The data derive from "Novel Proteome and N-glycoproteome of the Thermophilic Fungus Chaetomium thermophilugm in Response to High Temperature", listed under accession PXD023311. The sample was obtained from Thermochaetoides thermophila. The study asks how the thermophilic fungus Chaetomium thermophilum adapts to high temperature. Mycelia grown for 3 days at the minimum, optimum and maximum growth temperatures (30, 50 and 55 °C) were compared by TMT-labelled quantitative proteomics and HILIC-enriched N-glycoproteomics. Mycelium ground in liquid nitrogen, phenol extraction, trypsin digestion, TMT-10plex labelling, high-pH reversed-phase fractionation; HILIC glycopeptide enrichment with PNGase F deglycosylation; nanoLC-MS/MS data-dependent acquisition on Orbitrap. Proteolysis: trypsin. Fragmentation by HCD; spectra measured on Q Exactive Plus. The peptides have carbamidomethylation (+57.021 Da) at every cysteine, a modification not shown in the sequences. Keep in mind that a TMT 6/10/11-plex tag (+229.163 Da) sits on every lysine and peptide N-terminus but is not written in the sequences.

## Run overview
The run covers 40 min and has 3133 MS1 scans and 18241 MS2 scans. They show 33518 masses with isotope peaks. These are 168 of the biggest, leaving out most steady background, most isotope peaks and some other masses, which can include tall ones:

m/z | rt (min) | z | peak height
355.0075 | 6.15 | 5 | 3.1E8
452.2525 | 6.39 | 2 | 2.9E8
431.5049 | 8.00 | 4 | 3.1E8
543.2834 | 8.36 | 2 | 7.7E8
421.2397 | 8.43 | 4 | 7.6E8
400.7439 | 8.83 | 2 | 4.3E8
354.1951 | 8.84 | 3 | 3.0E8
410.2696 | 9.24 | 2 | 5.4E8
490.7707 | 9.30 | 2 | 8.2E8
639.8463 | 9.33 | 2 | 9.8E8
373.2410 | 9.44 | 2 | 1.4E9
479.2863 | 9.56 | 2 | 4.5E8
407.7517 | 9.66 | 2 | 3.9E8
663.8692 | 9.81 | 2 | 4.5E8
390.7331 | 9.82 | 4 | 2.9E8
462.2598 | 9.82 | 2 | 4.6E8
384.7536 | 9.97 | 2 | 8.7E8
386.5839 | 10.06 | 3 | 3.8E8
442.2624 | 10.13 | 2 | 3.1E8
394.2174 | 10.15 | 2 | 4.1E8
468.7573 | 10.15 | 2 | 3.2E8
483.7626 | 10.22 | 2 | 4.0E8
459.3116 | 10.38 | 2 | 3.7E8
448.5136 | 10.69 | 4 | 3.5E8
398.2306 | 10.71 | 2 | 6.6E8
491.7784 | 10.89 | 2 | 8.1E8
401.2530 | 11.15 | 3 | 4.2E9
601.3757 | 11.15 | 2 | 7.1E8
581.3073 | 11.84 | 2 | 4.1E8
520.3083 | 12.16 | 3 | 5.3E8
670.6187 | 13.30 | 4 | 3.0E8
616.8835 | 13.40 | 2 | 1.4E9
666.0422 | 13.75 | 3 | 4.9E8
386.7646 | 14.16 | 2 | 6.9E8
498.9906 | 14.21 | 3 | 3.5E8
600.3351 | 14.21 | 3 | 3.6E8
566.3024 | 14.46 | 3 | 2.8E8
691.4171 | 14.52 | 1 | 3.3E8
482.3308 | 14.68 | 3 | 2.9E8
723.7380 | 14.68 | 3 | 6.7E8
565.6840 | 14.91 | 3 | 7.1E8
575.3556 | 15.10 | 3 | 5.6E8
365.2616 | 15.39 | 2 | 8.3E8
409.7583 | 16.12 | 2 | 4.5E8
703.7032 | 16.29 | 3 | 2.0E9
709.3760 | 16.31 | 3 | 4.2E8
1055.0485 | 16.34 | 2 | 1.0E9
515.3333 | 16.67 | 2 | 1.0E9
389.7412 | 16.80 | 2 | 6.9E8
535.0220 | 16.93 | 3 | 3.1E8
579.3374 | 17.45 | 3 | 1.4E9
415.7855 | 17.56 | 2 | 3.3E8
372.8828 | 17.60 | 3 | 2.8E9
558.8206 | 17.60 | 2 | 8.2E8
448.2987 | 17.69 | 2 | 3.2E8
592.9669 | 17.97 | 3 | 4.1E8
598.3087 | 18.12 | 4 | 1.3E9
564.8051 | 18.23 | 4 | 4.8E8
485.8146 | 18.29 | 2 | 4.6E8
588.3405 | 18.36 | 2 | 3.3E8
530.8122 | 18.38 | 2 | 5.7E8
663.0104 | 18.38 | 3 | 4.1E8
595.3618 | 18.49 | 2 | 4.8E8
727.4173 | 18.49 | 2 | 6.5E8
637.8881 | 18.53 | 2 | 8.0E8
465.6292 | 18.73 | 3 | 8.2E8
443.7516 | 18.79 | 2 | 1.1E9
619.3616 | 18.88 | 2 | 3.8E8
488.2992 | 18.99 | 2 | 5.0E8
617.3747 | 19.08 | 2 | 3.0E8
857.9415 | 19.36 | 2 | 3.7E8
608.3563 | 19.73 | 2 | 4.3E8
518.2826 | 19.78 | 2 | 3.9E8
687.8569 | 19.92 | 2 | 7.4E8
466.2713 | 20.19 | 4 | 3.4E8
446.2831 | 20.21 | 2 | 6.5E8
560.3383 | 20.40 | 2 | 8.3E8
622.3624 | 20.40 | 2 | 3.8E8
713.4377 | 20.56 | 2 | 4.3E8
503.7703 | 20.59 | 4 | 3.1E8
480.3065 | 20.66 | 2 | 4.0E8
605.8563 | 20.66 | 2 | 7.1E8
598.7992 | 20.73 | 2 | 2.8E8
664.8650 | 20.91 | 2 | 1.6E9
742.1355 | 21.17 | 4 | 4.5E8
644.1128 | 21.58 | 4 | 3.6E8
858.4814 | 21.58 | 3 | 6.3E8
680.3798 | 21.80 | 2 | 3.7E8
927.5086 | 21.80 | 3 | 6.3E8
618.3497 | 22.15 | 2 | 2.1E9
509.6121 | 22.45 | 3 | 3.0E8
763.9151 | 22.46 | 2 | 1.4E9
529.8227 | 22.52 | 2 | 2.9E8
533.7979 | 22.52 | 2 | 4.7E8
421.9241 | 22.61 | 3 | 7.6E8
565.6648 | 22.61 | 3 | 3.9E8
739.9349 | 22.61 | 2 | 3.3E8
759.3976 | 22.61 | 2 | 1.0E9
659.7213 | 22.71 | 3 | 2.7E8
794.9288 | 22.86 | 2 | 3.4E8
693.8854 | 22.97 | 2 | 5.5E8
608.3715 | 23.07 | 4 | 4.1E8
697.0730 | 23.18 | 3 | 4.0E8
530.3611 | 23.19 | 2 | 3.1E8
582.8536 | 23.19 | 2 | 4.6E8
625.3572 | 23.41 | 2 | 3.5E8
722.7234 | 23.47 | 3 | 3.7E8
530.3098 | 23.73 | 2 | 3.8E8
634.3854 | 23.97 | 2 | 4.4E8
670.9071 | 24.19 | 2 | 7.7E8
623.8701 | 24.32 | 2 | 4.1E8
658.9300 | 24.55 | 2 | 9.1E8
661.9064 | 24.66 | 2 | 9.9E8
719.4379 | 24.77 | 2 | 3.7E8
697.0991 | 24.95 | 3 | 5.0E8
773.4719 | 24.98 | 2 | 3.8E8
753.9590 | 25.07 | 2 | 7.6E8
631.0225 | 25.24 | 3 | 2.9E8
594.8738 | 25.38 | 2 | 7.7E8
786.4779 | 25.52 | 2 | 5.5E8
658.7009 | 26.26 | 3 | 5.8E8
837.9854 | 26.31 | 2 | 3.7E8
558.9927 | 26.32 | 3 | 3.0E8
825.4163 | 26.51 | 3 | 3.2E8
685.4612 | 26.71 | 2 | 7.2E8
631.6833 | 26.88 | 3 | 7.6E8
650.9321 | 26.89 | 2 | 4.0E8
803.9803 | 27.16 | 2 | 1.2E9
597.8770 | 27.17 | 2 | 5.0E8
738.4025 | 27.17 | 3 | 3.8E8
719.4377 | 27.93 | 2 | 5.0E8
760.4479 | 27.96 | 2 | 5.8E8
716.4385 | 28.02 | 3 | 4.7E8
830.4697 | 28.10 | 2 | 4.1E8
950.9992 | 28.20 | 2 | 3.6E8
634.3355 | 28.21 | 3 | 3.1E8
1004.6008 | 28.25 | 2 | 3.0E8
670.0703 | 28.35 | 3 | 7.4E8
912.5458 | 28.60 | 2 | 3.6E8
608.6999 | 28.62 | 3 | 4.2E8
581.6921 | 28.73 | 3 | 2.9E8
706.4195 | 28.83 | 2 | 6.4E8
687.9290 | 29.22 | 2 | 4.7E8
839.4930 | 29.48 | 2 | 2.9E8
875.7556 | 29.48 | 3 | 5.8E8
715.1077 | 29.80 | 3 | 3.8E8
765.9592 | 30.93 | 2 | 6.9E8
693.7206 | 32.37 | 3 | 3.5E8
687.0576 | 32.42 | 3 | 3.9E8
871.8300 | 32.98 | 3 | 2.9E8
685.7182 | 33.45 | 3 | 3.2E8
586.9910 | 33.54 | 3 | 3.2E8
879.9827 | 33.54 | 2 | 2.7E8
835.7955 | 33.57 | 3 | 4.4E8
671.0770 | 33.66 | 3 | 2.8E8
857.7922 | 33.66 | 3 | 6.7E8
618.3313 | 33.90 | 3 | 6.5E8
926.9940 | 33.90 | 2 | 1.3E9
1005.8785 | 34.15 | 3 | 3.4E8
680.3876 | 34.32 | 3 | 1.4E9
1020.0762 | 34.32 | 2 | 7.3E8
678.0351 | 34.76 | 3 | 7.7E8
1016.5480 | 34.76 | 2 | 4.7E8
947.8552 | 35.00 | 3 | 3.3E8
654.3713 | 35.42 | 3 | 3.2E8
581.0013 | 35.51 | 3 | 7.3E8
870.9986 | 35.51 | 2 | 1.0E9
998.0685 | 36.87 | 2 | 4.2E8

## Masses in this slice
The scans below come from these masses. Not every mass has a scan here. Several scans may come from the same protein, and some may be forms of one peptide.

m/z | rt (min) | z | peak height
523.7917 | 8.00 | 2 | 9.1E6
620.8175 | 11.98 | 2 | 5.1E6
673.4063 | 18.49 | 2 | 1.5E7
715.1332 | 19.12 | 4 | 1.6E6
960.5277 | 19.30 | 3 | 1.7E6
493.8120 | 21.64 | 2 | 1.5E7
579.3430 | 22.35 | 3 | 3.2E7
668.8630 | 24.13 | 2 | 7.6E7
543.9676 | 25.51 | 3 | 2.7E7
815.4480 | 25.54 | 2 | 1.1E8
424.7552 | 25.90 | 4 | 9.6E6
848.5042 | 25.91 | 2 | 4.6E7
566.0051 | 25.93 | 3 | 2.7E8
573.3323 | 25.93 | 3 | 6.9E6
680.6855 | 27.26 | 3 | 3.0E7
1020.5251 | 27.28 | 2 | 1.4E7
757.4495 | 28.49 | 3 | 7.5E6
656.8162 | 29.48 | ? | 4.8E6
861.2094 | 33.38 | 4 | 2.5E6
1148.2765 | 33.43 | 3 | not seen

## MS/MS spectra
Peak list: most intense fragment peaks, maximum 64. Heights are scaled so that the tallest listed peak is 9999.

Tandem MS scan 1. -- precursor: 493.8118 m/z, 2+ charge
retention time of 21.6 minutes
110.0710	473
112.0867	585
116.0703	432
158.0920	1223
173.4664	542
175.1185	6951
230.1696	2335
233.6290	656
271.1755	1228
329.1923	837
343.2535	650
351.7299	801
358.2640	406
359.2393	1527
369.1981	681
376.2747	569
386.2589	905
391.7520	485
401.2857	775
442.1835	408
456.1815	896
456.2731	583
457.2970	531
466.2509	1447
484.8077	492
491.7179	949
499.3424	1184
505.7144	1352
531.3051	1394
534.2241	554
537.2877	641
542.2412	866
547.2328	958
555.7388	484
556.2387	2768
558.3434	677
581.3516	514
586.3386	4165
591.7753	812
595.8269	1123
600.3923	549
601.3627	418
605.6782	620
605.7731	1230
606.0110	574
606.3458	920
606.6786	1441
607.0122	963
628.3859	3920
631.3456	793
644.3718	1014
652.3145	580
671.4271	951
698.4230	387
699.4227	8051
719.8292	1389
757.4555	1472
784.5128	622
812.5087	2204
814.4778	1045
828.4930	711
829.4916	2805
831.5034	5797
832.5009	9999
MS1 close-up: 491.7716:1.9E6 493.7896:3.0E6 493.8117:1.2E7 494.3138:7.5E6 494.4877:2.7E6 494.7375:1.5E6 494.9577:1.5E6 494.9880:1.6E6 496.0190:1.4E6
Labelled peaks:
175.12  y1
359.24  y3
601.36  y5
386.26  b2
499.34  b3
628.39  b4
699.42  b5
812.51  b6
158.09  y1-NH3
271.18  y2-NH3
358.26  a2
600.39  a4
671.43  a5
784.51  a6
484.81  p-H2O²⁺
112.09  imm. R-NH3
230.17  intact tag
Candidates: {"GVLEALR": "30%", "LVADALR": "5%", "something unlisted": "65%"}
The fragments do not clearly separate these candidates.

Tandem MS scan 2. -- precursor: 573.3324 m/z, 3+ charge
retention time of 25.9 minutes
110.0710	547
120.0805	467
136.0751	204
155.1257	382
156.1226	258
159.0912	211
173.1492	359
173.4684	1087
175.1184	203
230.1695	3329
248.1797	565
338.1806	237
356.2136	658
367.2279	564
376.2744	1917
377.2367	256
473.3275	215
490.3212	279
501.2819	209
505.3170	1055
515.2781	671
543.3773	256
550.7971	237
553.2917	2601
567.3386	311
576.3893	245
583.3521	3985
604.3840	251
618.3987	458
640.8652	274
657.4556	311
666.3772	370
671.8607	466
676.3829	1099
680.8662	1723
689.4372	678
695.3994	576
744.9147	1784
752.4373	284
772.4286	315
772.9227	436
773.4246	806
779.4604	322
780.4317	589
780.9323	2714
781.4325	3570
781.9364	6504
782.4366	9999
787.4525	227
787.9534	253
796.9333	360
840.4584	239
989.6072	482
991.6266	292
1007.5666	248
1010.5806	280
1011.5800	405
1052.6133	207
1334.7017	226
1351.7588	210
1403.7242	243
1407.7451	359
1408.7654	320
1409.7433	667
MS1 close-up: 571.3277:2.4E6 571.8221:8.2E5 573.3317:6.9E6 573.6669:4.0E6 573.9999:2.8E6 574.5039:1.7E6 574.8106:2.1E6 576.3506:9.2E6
Labelled peaks:
376.27  y1
505.32  y2
618.40  y3
689.44  y4
840.46  y5
1052.61  y7
583.35  y8²⁺
640.87  y9²⁺
1351.76  y10
676.38  y10²⁺
367.23  b1
553.29  b3
666.38  b4
779.46  b5
515.28  b7²⁺
550.80  b8²⁺
671.86  b10²⁺
110.07  imm. H
230.17  intact tag
Candidates: {"HADILVEALEK and a sodium ion in place of a proton (+21.982 Da), position not fixed by the fragments": "90%"}

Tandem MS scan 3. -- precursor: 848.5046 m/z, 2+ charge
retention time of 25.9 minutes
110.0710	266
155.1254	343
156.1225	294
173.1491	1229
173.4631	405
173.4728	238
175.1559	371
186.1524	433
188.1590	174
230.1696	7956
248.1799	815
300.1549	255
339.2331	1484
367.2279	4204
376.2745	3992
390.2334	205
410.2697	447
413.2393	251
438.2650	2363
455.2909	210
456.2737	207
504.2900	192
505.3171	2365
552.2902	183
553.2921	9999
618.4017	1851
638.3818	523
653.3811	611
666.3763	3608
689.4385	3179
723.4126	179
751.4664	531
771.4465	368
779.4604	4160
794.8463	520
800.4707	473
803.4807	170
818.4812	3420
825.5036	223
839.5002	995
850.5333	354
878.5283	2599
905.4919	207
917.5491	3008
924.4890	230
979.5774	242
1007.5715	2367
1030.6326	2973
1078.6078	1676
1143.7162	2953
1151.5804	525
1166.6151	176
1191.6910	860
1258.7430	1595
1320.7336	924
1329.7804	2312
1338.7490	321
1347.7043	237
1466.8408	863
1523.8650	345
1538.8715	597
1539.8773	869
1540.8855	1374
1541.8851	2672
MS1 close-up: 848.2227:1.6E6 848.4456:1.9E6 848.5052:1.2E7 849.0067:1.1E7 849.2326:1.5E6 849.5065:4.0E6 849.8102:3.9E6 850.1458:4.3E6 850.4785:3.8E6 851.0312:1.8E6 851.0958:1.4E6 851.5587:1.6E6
Compared with scan 2, this peptide measures about 21.98 Da lighter. Recurring here: scan 2's b1, b3, b4, b5, y1, y2, y3 and y4. Moved by the same mass, divided by the ion's charge: that scan's b7²⁺ to 504.29, y5 to 818.48, y7 to 1030.63, y10 to 1329.78.
Labelled peaks:
376.27  y1
505.32  y2
618.40  y3
689.44  y4
818.48  y5
917.55  y6
1030.63  y7
1143.72  y8
1258.74  y9
1329.78  y10
367.23  b1
438.27  b2
553.29  b3
666.38  b4
779.46  b5
390.23  b5²⁺
878.53  b6
1007.57  b7
504.29  b7²⁺
1078.61  b8
1191.69  b9
1320.73  b10
800.47  y5-H2O
339.23  a1
410.27  a2
638.38  a4
751.47  a5
850.53  a6
979.58  a7
839.50  p-H2O²⁺
300.15  int(ADI)
413.24  int(ADIL)
110.07  imm. H
230.17  intact tag
Candidates: {"HADILVEALEK": "99%"}

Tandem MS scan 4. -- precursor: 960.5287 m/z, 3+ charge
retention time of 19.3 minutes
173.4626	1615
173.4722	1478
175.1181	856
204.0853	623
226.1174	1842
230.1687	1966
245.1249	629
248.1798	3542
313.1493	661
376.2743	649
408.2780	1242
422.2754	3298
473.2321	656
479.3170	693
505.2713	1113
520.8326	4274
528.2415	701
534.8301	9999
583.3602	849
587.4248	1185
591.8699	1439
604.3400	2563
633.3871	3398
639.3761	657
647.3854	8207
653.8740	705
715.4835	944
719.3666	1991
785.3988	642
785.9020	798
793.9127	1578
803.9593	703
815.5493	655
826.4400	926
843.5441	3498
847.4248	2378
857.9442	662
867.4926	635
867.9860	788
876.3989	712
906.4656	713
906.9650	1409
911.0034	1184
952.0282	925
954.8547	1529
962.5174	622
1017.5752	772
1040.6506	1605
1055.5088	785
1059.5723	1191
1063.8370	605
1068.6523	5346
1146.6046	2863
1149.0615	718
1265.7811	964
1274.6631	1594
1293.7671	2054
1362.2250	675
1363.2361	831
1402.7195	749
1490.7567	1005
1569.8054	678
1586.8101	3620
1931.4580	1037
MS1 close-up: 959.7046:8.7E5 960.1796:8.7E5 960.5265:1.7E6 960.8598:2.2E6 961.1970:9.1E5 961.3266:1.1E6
Labelled peaks:
175.12  y1
505.27  y5
604.34  y6
719.37  y7
847.42  y8
1059.57  y10
1146.60  y11
1274.66  y12
1402.72  y13
1586.81  y15
793.91  y15²⁺
857.94  y16²⁺
906.47  y17²⁺
587.42  b1
715.48  b2
843.54  b3
422.28  b3²⁺
1068.65  b5
534.83  b5²⁺
583.36  b6²⁺
1293.77  b7
647.39  b7²⁺
867.49  b11²⁺
911.00  b12²⁺
245.12  y2-NH3
785.40  y15-NH3²⁺
952.03  b13-NH3²⁺
815.55  a3
954.85  p-NH3³⁺
226.12  int(QP)
313.15  int(QPS)
528.24  int(PSQQS)
230.17  intact tag
785.90  y15-NH3²⁺ 13C
906.97  y17²⁺ 13C
Candidates: {"KQQPQPQPSQQSVLQDVTAASR": "99%"}

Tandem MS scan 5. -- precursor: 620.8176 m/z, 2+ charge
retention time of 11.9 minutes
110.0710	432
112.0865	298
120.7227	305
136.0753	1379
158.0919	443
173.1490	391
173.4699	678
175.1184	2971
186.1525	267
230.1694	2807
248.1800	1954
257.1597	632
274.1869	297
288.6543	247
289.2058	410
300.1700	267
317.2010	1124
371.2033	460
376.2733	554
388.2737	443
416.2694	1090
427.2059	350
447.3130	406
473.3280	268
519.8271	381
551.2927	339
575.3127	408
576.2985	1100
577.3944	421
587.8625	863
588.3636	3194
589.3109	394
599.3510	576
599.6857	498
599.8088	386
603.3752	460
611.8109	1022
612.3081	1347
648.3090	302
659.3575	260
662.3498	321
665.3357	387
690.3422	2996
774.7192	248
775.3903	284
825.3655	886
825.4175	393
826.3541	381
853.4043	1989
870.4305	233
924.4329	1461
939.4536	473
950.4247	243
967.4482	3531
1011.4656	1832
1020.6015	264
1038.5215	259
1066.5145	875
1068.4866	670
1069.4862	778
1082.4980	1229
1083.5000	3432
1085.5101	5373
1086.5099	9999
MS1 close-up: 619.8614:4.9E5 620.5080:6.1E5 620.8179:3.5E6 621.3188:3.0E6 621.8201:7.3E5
Labelled peaks:
175.12  y1
274.19  y2
551.29  y4
665.34  y5
825.37  y6
924.43  y7
317.20  b1
416.27  b2
576.30  b3
690.34  b4
853.40  b5
967.45  b6
1066.51  b7
158.09  y1-NH3
257.16  y2-NH3
371.20  y3-NH3
648.31  y5-NH3
950.42  b6-NH3
289.21  a1
388.27  a2
662.35  a4
939.45  a6
1038.52  a7
611.81  p-H2O²⁺
612.31  p-NH3²⁺
112.09  imm. R-NH3
136.08  imm. Y
230.17  intact tag
Candidates: {"SVCNYNVR": "99%"}

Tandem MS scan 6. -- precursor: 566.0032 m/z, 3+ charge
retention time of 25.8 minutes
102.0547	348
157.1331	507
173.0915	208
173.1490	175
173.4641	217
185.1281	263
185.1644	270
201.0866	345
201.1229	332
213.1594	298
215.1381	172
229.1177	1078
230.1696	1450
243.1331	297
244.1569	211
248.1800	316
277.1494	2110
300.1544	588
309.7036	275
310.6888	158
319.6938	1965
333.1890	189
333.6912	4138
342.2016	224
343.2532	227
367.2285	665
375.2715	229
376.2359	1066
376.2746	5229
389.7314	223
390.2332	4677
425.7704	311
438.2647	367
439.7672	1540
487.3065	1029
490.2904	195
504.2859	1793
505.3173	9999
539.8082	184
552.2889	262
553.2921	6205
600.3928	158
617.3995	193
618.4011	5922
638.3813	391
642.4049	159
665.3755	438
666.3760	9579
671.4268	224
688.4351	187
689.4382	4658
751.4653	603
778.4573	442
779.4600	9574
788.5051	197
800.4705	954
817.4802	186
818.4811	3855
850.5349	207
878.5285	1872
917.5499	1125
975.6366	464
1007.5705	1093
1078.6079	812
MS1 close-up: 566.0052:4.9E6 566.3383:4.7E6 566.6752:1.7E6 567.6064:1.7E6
Same neutral mass as scan 3, in a different charge state and at about the same time. Recurring here: scan 3's b7²⁺, b8, y1, y2, y3, y4, y5 and y6.
Labelled peaks:
376.27  y1
505.32  y2
618.40  y3
309.70  y3²⁺
689.44  y4
818.48  y5
917.55  y6
367.23  b1
438.26  b2
553.29  b3
277.15  b3²⁺
666.38  b4
333.69  b4²⁺
779.46  b5
390.23  b5²⁺
878.53  b6
439.77  b6²⁺
1007.57  b7
504.29  b7²⁺
1078.61  b8
539.81  b8²⁺
487.31  y2-H2O
244.16  y2-H2O²⁺
600.39  y3-H2O
671.43  y4-H2O
800.47  y5-H2O
638.38  a4
751.47  a5
850.53  a6
157.13  int(AL-CO)
173.09  int(EA-CO)
185.13  int(AL)
185.16  int(LV-CO)
201.09  int(EA)
201.12  int(DI-CO)
213.16  int(LV)
215.14  int(LE-CO)
229.12  int(DI)
243.13  int(LE)
300.15  int(ADI)
342.20  int(DIL)
102.05  imm. E
230.17  intact tag
Candidates: {"HADILVEALEK": "99%"}

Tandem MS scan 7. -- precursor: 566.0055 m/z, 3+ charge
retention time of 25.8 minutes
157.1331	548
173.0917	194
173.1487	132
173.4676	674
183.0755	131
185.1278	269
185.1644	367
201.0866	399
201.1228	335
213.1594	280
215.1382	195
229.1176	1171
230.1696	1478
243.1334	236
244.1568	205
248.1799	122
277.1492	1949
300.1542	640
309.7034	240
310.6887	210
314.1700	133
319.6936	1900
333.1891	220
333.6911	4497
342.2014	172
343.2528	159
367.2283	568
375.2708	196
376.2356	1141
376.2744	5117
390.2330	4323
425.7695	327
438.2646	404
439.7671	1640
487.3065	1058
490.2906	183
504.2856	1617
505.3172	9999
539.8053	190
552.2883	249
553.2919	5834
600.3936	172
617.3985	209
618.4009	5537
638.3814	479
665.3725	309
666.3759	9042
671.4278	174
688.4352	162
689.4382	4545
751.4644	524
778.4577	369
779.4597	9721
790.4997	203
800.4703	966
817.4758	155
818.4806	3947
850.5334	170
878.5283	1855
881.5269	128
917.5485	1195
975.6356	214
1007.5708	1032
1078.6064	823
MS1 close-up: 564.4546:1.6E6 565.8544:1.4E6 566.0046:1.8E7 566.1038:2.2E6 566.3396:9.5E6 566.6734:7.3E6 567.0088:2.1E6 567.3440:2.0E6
The same neutral mass as scan 3, in a different charge state and at about the same time. The peaks in common include scan 3's b7²⁺, b8, y1, y2, y3, y4, y5 and y6.
Labelled peaks:
376.27  y1
505.32  y2
618.40  y3
309.70  y3²⁺
689.44  y4
818.48  y5
917.55  y6
367.23  b1
438.26  b2
553.29  b3
277.15  b3²⁺
666.38  b4
333.69  b4²⁺
779.46  b5
390.23  b5²⁺
878.53  b6
439.77  b6²⁺
1007.57  b7
504.29  b7²⁺
1078.61  b8
539.81  b8²⁺
487.31  y2-H2O
244.16  y2-H2O²⁺
600.39  y3-H2O
671.43  y4-H2O
800.47  y5-H2O
638.38  a4
751.46  a5
850.53  a6
157.13  int(AL-CO)
173.09  int(EA-CO)
183.08  int(EA-H2O)
185.13  int(AL)
185.16  int(LV-CO)
201.09  int(EA)
201.12  int(DI-CO)
213.16  int(LV)
215.14  int(LE-CO)
229.12  int(DI)
243.13  int(LE)
300.15  int(ADI)
314.17  int(EAL)
342.20  int(DIL)
230.17  intact tag
Candidates: {"HADILVEALEK": "99%"}

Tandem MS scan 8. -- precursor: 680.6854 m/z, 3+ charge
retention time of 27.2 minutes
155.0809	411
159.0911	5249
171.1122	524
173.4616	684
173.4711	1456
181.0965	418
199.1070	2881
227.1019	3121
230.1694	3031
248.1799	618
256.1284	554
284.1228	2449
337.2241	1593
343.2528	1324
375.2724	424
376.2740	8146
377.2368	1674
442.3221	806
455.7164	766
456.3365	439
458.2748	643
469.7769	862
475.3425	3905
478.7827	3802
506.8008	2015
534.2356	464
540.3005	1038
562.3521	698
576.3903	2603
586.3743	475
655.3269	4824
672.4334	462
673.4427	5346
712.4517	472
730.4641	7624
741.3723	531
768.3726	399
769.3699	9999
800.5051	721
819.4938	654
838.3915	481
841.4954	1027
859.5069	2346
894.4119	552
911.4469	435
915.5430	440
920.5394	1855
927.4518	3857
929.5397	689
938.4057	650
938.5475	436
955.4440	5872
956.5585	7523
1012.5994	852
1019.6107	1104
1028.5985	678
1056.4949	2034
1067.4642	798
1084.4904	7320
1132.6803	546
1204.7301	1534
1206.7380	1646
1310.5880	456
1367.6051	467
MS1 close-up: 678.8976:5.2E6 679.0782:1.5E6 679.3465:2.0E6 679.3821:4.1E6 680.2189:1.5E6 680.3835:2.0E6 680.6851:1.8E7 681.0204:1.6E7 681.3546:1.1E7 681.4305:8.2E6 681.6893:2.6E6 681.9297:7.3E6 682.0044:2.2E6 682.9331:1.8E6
Labelled peaks:
376.27  y1
475.34  y2
576.39  y3
673.44  y4
337.22  y4²⁺
730.46  y5
859.51  y6
956.56  y7
478.78  y7²⁺
377.24  b1
540.30  b2
655.33  b3
769.37  b4
955.44  b5
1084.49  b6
1310.59  b8
1367.61  b9
712.45  y5-H2O
841.50  y6-H2O
938.55  y7-H2O
469.78  y7-H2O²⁺
1067.46  b6-NH3
741.37  a4
927.45  a5
1056.49  a6
155.08  int(GP)
171.11  int(PT-CO)
181.10  int(PT-H2O)
199.11  int(PT)
227.10  int(EP)
256.13  int(GPT)
284.12  int(PEG)
159.09  imm. W
230.17  intact tag
Candidates: {"FYDNWEPEGPTVK": "99%"}
Likely interfering peptide: LVTSGIWK, 2+, precursor 681.43. Ions: b2 442.32, y2 562.35, b6 800.51, y5 819.49, y6 920.54, y7 1019.61

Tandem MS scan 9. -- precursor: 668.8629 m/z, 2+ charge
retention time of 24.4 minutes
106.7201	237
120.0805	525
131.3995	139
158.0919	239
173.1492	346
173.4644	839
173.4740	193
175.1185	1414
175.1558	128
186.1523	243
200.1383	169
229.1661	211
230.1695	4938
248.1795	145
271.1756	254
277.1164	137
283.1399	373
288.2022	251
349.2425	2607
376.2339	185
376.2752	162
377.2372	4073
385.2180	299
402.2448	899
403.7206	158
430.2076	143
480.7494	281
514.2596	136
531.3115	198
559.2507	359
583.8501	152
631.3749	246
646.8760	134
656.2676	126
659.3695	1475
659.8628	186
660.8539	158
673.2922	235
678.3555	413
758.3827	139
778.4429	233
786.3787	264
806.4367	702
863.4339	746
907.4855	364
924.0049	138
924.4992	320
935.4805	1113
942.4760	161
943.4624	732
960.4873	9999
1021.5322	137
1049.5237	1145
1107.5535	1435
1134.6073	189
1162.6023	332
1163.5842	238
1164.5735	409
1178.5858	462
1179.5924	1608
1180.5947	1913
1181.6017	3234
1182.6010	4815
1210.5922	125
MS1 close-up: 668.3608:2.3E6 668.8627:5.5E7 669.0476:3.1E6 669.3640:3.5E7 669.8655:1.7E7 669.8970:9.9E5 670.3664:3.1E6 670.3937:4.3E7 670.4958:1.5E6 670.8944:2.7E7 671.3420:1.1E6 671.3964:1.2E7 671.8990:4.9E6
Labelled peaks:
175.12  y1
288.20  y2
402.24  y3
678.36  y5
863.43  y7
960.49  y8
480.75  y8²⁺
377.24  b1
531.31  b3
659.37  b4
806.44  b5
935.48  b6
1049.52  b7
1162.60  b8
158.09  y1-NH3
271.18  y2-NH3
385.22  y3-NH3
514.26  y4-NH3
942.48  y8-H2O
943.46  y8-NH3
349.24  a1
631.37  a4
778.44  a5
907.49  a6
1021.53  a7
1134.61  a8
659.86  p-H2O²⁺
277.12  int(FE)
283.14  int(PGQ)
430.21  int(PGQF)
559.25  int(PGQFE)
673.29  int(PGQFEN)
120.08  imm. F
230.17  intact tag
Candidates: {"FPGQFENLR": "99%"}

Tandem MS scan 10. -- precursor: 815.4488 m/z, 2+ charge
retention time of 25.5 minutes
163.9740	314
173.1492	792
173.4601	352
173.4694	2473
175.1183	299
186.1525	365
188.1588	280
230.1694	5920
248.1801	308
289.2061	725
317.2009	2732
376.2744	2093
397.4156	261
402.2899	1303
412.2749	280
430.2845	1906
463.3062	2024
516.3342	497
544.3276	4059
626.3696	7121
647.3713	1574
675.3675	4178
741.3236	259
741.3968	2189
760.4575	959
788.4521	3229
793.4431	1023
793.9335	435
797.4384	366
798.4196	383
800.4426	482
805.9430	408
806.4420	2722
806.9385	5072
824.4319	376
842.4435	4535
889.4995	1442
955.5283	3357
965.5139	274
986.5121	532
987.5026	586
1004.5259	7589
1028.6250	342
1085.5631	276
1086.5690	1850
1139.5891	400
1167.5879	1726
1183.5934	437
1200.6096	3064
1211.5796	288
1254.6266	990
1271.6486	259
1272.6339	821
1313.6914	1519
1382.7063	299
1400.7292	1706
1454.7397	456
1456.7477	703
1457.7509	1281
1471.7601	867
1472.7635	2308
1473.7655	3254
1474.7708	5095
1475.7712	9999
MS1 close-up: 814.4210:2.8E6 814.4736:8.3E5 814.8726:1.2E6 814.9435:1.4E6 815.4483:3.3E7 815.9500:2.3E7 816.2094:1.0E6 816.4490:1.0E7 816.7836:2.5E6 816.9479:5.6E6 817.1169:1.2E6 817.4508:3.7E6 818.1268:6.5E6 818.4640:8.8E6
Labelled peaks:
376.27  y1
463.31  y2
626.37  y3
741.40  y4
842.44  y5
955.53  y6
1086.57  y7
1200.61  y8
1313.69  y9
317.20  b1
430.28  b2
544.33  b3
675.37  b4
788.45  b5
889.50  b6
1004.53  b7
1167.59  b8
1254.63  b9
824.43  y5-H2O
1183.59  y8-NH3
412.27  b2-H2O
986.51  b7-H2O
987.50  b7-NH3
289.21  a1
402.29  a2
516.33  a3
647.37  a4
760.46  a5
1139.59  a8
806.44  p-H2O²⁺
806.94  p-NH3²⁺
230.17  intact tag
Candidates: {"SLNMLTDYSK": "99%"}

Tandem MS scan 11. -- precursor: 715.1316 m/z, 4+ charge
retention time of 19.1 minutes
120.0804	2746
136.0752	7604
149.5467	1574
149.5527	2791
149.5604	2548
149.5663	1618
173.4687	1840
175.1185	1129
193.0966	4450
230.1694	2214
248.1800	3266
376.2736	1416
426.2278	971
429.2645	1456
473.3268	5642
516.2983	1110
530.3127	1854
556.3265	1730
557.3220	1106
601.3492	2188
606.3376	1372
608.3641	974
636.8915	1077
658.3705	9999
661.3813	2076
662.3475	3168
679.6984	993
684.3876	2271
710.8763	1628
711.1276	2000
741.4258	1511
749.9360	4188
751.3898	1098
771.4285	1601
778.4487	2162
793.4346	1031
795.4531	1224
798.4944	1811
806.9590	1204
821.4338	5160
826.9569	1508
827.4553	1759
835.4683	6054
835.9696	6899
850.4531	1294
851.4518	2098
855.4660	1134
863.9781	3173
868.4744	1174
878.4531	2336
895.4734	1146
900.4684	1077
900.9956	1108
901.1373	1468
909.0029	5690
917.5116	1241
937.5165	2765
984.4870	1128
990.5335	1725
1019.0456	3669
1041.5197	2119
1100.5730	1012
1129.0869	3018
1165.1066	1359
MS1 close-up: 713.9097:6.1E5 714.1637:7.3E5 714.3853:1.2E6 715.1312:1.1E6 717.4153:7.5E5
Labelled peaks: no assignments
Candidates: no reliable match

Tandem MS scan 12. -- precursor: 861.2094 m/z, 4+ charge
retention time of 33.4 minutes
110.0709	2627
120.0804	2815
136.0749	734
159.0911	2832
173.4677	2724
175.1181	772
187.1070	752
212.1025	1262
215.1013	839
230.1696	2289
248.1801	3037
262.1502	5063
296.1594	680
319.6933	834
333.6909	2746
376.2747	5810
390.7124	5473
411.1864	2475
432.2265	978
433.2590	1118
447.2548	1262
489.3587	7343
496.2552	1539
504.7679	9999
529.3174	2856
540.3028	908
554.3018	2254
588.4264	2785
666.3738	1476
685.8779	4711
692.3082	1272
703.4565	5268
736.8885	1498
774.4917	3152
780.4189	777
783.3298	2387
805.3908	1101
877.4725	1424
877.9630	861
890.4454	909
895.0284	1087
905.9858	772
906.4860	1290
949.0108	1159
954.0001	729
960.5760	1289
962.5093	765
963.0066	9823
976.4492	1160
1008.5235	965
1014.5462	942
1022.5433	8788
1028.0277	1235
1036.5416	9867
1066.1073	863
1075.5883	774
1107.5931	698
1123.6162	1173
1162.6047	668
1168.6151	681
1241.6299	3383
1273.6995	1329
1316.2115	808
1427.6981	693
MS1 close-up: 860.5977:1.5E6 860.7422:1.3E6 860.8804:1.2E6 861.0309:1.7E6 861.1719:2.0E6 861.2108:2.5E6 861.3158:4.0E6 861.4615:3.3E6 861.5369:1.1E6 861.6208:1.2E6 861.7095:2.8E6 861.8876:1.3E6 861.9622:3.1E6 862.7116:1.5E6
Labelled peaks:
376.27  y1
489.36  y2
588.43  y3
703.46  y4
774.49  y5
960.58  y6
1075.59  y7
1273.70  y9
685.88  y10²⁺
432.23  b2
692.31  b4
805.39  b5
976.45  b7
736.89  b11²⁺
877.47  b14²⁺
905.99  b15²⁺
963.01  b16²⁺
1036.54  b17²⁺
1241.63  b21²⁺
1427.70  b24²⁺
1168.62  y19-NH3²⁺
954.00  b16-H2O²⁺
1028.03  b17-NH3²⁺
187.11  int(DV-CO)
215.10  int(DV)
296.16  int(PPT)
411.19  int(PPTD)
120.08  imm. F
159.09  imm. W
230.17  intact tag
906.49  b15²⁺ 13C
Candidates: {"SDEMINGIINRPALGNFPPTDWADVLK": "99%"}

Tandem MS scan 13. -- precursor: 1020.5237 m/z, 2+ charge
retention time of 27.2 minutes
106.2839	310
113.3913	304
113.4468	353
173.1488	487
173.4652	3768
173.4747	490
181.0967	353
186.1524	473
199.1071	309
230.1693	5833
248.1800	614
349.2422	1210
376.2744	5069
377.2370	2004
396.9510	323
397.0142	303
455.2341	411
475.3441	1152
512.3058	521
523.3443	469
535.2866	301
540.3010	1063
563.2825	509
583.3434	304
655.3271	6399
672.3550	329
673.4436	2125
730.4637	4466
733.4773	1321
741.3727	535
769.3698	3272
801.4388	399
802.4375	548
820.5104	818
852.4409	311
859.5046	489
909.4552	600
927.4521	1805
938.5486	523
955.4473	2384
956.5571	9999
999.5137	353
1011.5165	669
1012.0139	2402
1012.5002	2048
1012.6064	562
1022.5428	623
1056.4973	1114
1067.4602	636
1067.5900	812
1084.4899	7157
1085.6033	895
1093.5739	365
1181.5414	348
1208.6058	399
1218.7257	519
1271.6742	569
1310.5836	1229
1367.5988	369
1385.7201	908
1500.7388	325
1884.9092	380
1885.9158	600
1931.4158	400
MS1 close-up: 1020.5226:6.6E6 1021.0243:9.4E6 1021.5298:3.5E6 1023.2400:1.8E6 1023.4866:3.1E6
Same neutral mass as scan 8, at another charge and at about the same time. Recurring here: scan 8's b8, b9, y1, y2, y4, y5, y6 and y7.
Labelled peaks:
376.27  y1
475.34  y2
673.44  y4
730.46  y5
859.50  y6
956.56  y7
1085.60  y8
1271.67  y9
1385.72  y10
1500.74  y11
377.24  b1
540.30  b2
655.33  b3
769.37  b4
955.45  b5
1084.49  b6
1181.54  b7
1310.58  b8
1367.60  b9
938.55  y7-H2O
1067.59  y8-H2O
1067.46  b6-NH3
349.24  a1
512.31  a2
741.37  a4
927.45  a5
1056.50  a6
1011.52  p-H2O²⁺
1012.01  p-NH3²⁺
181.10  int(PT-H2O)
199.11  int(PT)
230.17  intact tag
Candidates: {"FYDNWEPEGPTVK": "99%"}

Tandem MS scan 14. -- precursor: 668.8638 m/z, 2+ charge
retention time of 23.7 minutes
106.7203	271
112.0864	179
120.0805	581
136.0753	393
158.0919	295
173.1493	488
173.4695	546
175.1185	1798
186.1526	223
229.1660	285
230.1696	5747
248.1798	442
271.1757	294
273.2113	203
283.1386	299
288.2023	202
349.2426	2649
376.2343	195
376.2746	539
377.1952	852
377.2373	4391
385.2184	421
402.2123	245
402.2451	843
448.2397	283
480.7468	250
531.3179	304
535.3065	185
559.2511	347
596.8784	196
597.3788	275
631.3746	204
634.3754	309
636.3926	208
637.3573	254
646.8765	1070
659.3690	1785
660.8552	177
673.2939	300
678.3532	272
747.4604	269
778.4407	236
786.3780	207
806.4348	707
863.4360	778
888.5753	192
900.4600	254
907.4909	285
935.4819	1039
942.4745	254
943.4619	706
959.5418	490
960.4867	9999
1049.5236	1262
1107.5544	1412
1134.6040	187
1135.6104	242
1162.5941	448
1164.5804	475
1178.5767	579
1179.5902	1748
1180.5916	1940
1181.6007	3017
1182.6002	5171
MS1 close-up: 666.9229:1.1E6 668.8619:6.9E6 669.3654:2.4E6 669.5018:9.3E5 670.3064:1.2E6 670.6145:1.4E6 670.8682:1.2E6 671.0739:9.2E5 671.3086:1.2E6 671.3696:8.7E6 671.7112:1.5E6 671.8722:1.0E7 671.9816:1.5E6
The same precursor as scan 9. The peaks in common include scan 9's b7, y1, y2, y3, y5, y7, y8 and y8²⁺.
Labelled peaks:
175.12  y1
288.20  y2
402.25  y3
678.35  y5
863.44  y7
960.49  y8
480.75  y8²⁺
377.24  b1
659.37  b4
806.43  b5
935.48  b6
1049.52  b7
158.09  y1-NH3
271.18  y2-NH3
385.22  y3-NH3
942.47  y8-H2O
943.46  y8-NH3
349.24  a1
631.37  a4
778.44  a5
907.49  a6
283.14  int(PGQ)
559.25  int(PGQFE)
673.29  int(PGQFEN)
112.09  imm. R-NH3
120.08  imm. F
230.17  intact tag
Candidates: {"FPGQFENLR": "99%"}

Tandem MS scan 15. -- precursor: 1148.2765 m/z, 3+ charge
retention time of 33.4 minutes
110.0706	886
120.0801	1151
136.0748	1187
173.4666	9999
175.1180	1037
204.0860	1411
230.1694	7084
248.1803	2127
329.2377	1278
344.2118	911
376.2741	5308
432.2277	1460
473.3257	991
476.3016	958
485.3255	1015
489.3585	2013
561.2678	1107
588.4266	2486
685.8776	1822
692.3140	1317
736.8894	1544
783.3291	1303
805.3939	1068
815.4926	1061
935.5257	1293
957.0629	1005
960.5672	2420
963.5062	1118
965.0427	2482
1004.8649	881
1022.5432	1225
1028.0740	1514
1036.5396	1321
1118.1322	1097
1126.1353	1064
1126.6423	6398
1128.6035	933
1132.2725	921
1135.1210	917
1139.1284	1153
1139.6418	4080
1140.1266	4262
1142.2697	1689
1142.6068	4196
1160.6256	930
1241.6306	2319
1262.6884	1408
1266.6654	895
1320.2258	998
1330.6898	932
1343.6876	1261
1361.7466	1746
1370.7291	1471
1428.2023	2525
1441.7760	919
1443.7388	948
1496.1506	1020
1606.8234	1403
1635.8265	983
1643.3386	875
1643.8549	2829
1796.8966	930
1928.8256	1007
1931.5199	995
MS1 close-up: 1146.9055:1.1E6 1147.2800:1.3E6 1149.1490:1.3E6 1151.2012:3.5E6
Labelled peaks:
376.27  y1
489.36  y2
588.43  y3
960.57  y6
685.88  y10²⁺
432.23  b2
561.27  b3
692.31  b4
805.39  b5
736.89  b11²⁺
1036.54  b17²⁺
1241.63  b21²⁺
1142.27  p-NH3³⁺
120.08  imm. F
230.17  intact tag
1142.61  p-NH3³⁺ 13C
Candidates: {"SDEMINGIINRPALGNFPPTDWADVLK selected as M+1": "75%", "SDEMINGIINRPALGN(deam)FPPTDWADVLK": "10%"}
Either deamidation, or the instrument picked a heavier isotope.

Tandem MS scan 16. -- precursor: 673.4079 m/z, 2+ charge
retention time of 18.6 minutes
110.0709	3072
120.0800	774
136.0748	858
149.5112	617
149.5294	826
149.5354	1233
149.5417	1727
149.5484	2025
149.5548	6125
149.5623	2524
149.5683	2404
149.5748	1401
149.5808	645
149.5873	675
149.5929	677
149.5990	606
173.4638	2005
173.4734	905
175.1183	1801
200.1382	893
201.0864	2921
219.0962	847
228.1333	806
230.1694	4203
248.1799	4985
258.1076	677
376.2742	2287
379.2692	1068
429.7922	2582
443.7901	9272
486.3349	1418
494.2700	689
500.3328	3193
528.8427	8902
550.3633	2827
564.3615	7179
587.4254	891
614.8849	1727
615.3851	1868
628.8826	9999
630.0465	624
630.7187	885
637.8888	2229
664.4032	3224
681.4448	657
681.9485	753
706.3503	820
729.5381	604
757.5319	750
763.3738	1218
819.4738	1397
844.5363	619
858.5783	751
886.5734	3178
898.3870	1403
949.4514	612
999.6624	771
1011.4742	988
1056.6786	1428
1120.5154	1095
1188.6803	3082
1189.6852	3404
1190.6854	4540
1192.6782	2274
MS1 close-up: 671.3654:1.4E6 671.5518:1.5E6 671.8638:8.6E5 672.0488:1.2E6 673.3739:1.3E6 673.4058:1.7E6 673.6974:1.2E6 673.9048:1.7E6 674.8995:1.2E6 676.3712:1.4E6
Labelled peaks:
219.10  y2
587.43  b1
757.53  b3
886.57  b4
443.79  b4²⁺
999.66  b5
500.33  b5²⁺
1056.68  b6
528.84  b6²⁺
564.36  b7²⁺
628.88  b8²⁺
201.09  y2-H2O
729.54  a3
858.58  a4
664.40  p-H2O²⁺
258.11  int(GAE)
230.17  intact tag
Candidates: {"KGLEIGAEA": "99%"}

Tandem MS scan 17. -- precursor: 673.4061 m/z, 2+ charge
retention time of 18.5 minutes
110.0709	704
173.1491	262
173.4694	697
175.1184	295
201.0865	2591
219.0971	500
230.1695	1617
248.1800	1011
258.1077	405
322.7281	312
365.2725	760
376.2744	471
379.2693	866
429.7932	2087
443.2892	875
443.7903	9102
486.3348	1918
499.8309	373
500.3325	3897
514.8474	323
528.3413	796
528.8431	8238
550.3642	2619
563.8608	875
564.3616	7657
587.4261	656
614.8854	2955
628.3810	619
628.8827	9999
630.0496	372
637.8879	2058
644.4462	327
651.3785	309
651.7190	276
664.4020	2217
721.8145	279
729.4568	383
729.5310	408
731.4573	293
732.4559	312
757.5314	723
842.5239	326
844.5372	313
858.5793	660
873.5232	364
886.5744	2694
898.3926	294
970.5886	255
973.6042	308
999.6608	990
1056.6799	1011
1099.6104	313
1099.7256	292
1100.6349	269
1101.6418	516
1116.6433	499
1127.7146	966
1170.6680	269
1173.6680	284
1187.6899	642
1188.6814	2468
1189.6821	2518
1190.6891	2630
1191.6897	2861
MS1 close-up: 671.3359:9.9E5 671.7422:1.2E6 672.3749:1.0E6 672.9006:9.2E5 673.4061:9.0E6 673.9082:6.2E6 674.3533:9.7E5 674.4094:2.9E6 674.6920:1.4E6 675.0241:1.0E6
Same precursor as scan 16 and at about the same time. Shared peaks include scan 16's b4²⁺, b5, b5²⁺, b6, b6²⁺, b7²⁺, b8²⁺ and y2.
Labelled peaks:
219.10  y2
587.43  b1
644.45  b2
757.53  b3
886.57  b4
443.79  b4²⁺
999.66  b5
500.33  b5²⁺
1056.68  b6
528.84  b6²⁺
1127.71  b7
564.36  b7²⁺
628.88  b8²⁺
201.09  y2-H2O
729.53  a3
858.58  a4
1099.73  a7
664.40  p-H2O²⁺
258.11  int(GAE)
230.17  intact tag
Candidates: {"KGLEIGAEA": "99%"}

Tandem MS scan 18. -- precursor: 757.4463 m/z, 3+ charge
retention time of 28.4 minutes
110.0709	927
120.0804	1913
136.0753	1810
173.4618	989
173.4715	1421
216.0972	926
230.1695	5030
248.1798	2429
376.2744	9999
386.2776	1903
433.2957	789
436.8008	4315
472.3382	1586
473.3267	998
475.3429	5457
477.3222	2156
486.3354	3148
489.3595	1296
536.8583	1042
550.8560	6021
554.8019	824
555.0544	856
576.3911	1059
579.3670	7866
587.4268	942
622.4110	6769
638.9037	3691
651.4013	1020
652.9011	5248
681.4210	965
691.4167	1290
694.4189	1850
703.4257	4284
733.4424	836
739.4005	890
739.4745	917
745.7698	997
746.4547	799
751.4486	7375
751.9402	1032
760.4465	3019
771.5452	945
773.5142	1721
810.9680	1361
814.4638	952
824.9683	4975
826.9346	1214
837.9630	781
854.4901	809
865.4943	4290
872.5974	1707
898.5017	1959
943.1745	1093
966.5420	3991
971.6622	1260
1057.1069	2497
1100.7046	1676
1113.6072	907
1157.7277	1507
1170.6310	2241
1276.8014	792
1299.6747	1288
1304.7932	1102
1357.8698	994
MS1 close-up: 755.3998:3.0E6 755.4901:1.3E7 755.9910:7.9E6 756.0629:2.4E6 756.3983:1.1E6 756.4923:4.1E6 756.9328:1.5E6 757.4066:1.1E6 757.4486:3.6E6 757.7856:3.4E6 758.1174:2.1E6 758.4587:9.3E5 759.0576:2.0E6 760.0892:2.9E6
Labelled peaks:
376.27  y1
475.34  y2
622.41  y3
751.45  y4
865.49  y5
966.54  y6
1113.61  y7
1170.63  y8
1299.67  y9
587.43  b1
771.55  b3
386.28  b3²⁺
872.60  b4
436.80  b4²⁺
971.66  b5
486.34  b5²⁺
1100.70  b6
550.86  b6²⁺
1157.73  b7
579.37  b7²⁺
1304.79  b8
652.90  b8²⁺
703.43  b9²⁺
760.45  b10²⁺
824.97  b11²⁺
898.50  b12²⁺
733.44  y4-H2O
694.42  b9-H2O²⁺
1276.80  a8
216.10  int(TN)
120.08  imm. F
230.17  intact tag
Candidates: {"KLATVEGFTNEFVK": "99%"}

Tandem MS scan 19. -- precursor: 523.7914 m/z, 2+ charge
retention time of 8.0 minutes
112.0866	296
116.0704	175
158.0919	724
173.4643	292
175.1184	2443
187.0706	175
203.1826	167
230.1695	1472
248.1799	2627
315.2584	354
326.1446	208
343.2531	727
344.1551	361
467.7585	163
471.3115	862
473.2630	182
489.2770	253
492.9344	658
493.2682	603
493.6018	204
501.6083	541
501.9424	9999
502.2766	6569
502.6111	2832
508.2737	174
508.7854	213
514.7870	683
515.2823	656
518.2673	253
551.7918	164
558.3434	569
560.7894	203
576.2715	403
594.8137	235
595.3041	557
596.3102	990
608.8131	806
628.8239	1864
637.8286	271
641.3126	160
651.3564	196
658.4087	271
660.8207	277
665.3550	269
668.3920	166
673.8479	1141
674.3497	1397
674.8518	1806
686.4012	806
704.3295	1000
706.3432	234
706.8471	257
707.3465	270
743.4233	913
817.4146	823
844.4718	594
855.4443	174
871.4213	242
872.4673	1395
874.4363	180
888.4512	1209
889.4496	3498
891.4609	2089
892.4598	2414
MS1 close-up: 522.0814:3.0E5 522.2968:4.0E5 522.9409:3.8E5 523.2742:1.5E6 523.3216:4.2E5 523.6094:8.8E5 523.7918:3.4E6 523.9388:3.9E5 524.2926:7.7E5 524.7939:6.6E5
Labelled peaks:
175.12  y1
576.27  y5
704.33  y6
343.25  b1
471.31  b2
558.34  b3
686.40  b4
743.42  b5
872.47  b6
158.09  y1-NH3
344.16  y3-NH3
668.39  b4-H2O
855.44  b6-NH3
315.26  a1
658.41  a4
844.47  a6
514.79  p-H2O²⁺
515.28  p-NH3²⁺
112.09  imm. R-NH3
230.17  intact tag
Candidates: {"LQSQGER": "99%"}

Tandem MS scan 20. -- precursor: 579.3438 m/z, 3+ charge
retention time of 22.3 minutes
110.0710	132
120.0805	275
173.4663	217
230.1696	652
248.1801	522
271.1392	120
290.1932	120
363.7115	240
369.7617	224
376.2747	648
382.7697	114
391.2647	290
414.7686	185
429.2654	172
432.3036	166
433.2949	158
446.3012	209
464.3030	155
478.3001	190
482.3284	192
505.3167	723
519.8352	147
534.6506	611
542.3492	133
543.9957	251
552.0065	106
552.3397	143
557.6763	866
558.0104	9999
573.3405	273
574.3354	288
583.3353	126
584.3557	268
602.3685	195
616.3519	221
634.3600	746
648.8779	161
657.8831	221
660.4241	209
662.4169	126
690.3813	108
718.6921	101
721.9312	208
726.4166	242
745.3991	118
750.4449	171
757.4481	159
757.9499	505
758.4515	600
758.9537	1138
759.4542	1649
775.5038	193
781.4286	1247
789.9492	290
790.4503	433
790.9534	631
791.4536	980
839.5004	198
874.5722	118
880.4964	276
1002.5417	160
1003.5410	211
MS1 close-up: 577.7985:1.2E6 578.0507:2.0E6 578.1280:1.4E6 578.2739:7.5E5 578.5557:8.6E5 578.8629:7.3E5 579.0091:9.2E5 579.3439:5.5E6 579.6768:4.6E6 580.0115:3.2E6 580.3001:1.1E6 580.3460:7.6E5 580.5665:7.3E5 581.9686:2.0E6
Labelled peaks:
376.27  y1
505.32  y2
634.36  y3
781.43  y4
880.50  y5
478.30  b6²⁺
616.35  b8²⁺
482.33  b2-NH3
290.19  b3-NH3²⁺
726.42  b4-NH3
363.71  b4-NH3²⁺
839.50  b5-NH3
558.01  p-CH4SO³⁺
573.34  p-H2O³⁺
120.08  imm. F
230.17  intact tag
Candidates: {"LRPM(ox)LVFEEK": "99%"}

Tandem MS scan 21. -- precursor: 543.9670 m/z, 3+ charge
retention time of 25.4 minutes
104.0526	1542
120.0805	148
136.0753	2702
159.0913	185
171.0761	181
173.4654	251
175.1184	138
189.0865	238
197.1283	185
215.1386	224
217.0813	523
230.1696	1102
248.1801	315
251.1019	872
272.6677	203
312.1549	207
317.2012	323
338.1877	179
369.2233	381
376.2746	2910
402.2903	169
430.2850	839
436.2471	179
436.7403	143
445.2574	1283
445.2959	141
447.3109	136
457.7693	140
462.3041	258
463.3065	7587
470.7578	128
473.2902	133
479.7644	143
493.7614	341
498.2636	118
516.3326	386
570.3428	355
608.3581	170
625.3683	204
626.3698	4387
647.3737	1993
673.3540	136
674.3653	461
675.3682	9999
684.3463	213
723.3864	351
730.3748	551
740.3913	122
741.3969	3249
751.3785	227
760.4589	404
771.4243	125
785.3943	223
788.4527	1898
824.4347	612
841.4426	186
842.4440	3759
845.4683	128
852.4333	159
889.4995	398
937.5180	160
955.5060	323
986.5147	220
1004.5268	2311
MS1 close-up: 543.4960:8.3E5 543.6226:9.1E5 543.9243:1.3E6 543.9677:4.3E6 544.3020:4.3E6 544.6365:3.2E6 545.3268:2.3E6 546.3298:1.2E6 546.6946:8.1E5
Same neutral mass as scan 10, in a different charge state and at about the same time. Recurring here: that scan's b5, b6, b7, y1, y2, y3, y4 and y5.
Labelled peaks:
376.27  y1
463.31  y2
626.37  y3
741.40  y4
842.44  y5
317.20  b1
430.29  b2
675.37  b4
788.45  b5
889.50  b6
1004.53  b7
445.30  y2-H2O
608.36  y3-H2O
723.39  y4-H2O
824.43  y5-H2O
937.52  y6-H2O
771.42  b5-NH3
986.51  b7-H2O
402.29  a2
516.33  a3
647.37  a4
760.46  a5
189.09  int(TD-CO)
197.13  int(LT-H2O)
215.14  int(LT)
217.08  int(TD)
251.10  int(YS)
104.05  imm. M
136.08  imm. Y
230.17  intact tag
Candidates: {"SLNMLTDYSK": "99%"}

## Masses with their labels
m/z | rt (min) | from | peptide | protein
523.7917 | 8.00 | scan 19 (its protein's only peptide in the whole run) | LQSQGER | Uncharacterized protein (G0SHC6) (rests on one peptide)
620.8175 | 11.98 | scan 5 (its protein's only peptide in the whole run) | SVCNYNVR | Protein arginine N-methyltransferase (G0RY83) (rests on one peptide)
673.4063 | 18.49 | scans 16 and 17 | KGLEIGAEA | Protein farnesyltransferase/geranylgeranyltransferase type-1 subunit alpha (G0SG91)
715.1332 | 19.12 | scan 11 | unassigned | -
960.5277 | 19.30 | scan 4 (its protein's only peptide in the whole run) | KQQPQPQPSQQSVLQDVTAASR | Putative phosphoinositide binding protein (G0SDB4) (rests on one peptide)
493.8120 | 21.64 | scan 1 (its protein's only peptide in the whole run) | GVLEALR (only a guess) | non-specific serine/threonine protein kinase (G0SHH1), if the peptide is right (rests on one peptide)
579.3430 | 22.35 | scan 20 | LRPM(ox)LVFEEK | 4-aminobutyrate aminotransferase (G0S677)
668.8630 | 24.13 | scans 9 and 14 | FPGQFENLR | 4-aminobutyrate aminotransferase (G0S677)
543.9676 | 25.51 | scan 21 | SLNMLTDYSK | 4-aminobutyrate aminotransferase (G0S677)
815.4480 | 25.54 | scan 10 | SLNMLTDYSK | 4-aminobutyrate aminotransferase (G0S677)
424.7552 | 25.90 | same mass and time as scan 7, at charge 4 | HADILVEALEK | 4-aminobutyrate aminotransferase (G0S677)
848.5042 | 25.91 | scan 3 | HADILVEALEK | 4-aminobutyrate aminotransferase (G0S677)
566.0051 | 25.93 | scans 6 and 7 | HADILVEALEK | 4-aminobutyrate aminotransferase (G0S677)
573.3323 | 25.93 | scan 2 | HADILVEALEK plus a sodium ion in place of a proton (+21.982 Da), site not determined | 4-aminobutyrate aminotransferase (G0S677)
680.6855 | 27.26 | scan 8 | FYDNWEPEGPTVK | 4-aminobutyrate aminotransferase (G0S677)
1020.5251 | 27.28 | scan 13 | FYDNWEPEGPTVK | 4-aminobutyrate aminotransferase (G0S677)
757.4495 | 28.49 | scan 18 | KLATVEGFTNEFVK | Protein farnesyltransferase/geranylgeranyltransferase type-1 subunit alpha (G0SG91)
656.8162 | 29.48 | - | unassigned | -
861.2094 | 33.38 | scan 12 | SDEMINGIINRPALGNFPPTDWADVLK | 4-aminobutyrate aminotransferase (G0S677)
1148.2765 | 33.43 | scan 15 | SDEMINGIINRPALGNFPPTDWADVLK selected as M+1 (uncertain) | 4-aminobutyrate aminotransferase (G0S677)

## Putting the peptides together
- Scans 2, 3, 6, 7, 8, 9, 10, 12, 13, 14, 15, 20 and 21: 6 peptides of 4-aminobutyrate aminotransferase (CTHT_0025770, G0S677, Chaetomium thermophilum). These scans cover residues 43-55, 78-87, 126-152, 434-442 and 481-501 of its 506 residues.
- Scans 16, 17 and 18: 2 peptides of Protein farnesyltransferase/geranylgeranyltransferase type-1 subunit alpha (CTHT_0065490, G0SG91, Chaetomium thermophilum). These scans cover residues 252-265 and 322-330 of its 330 residues.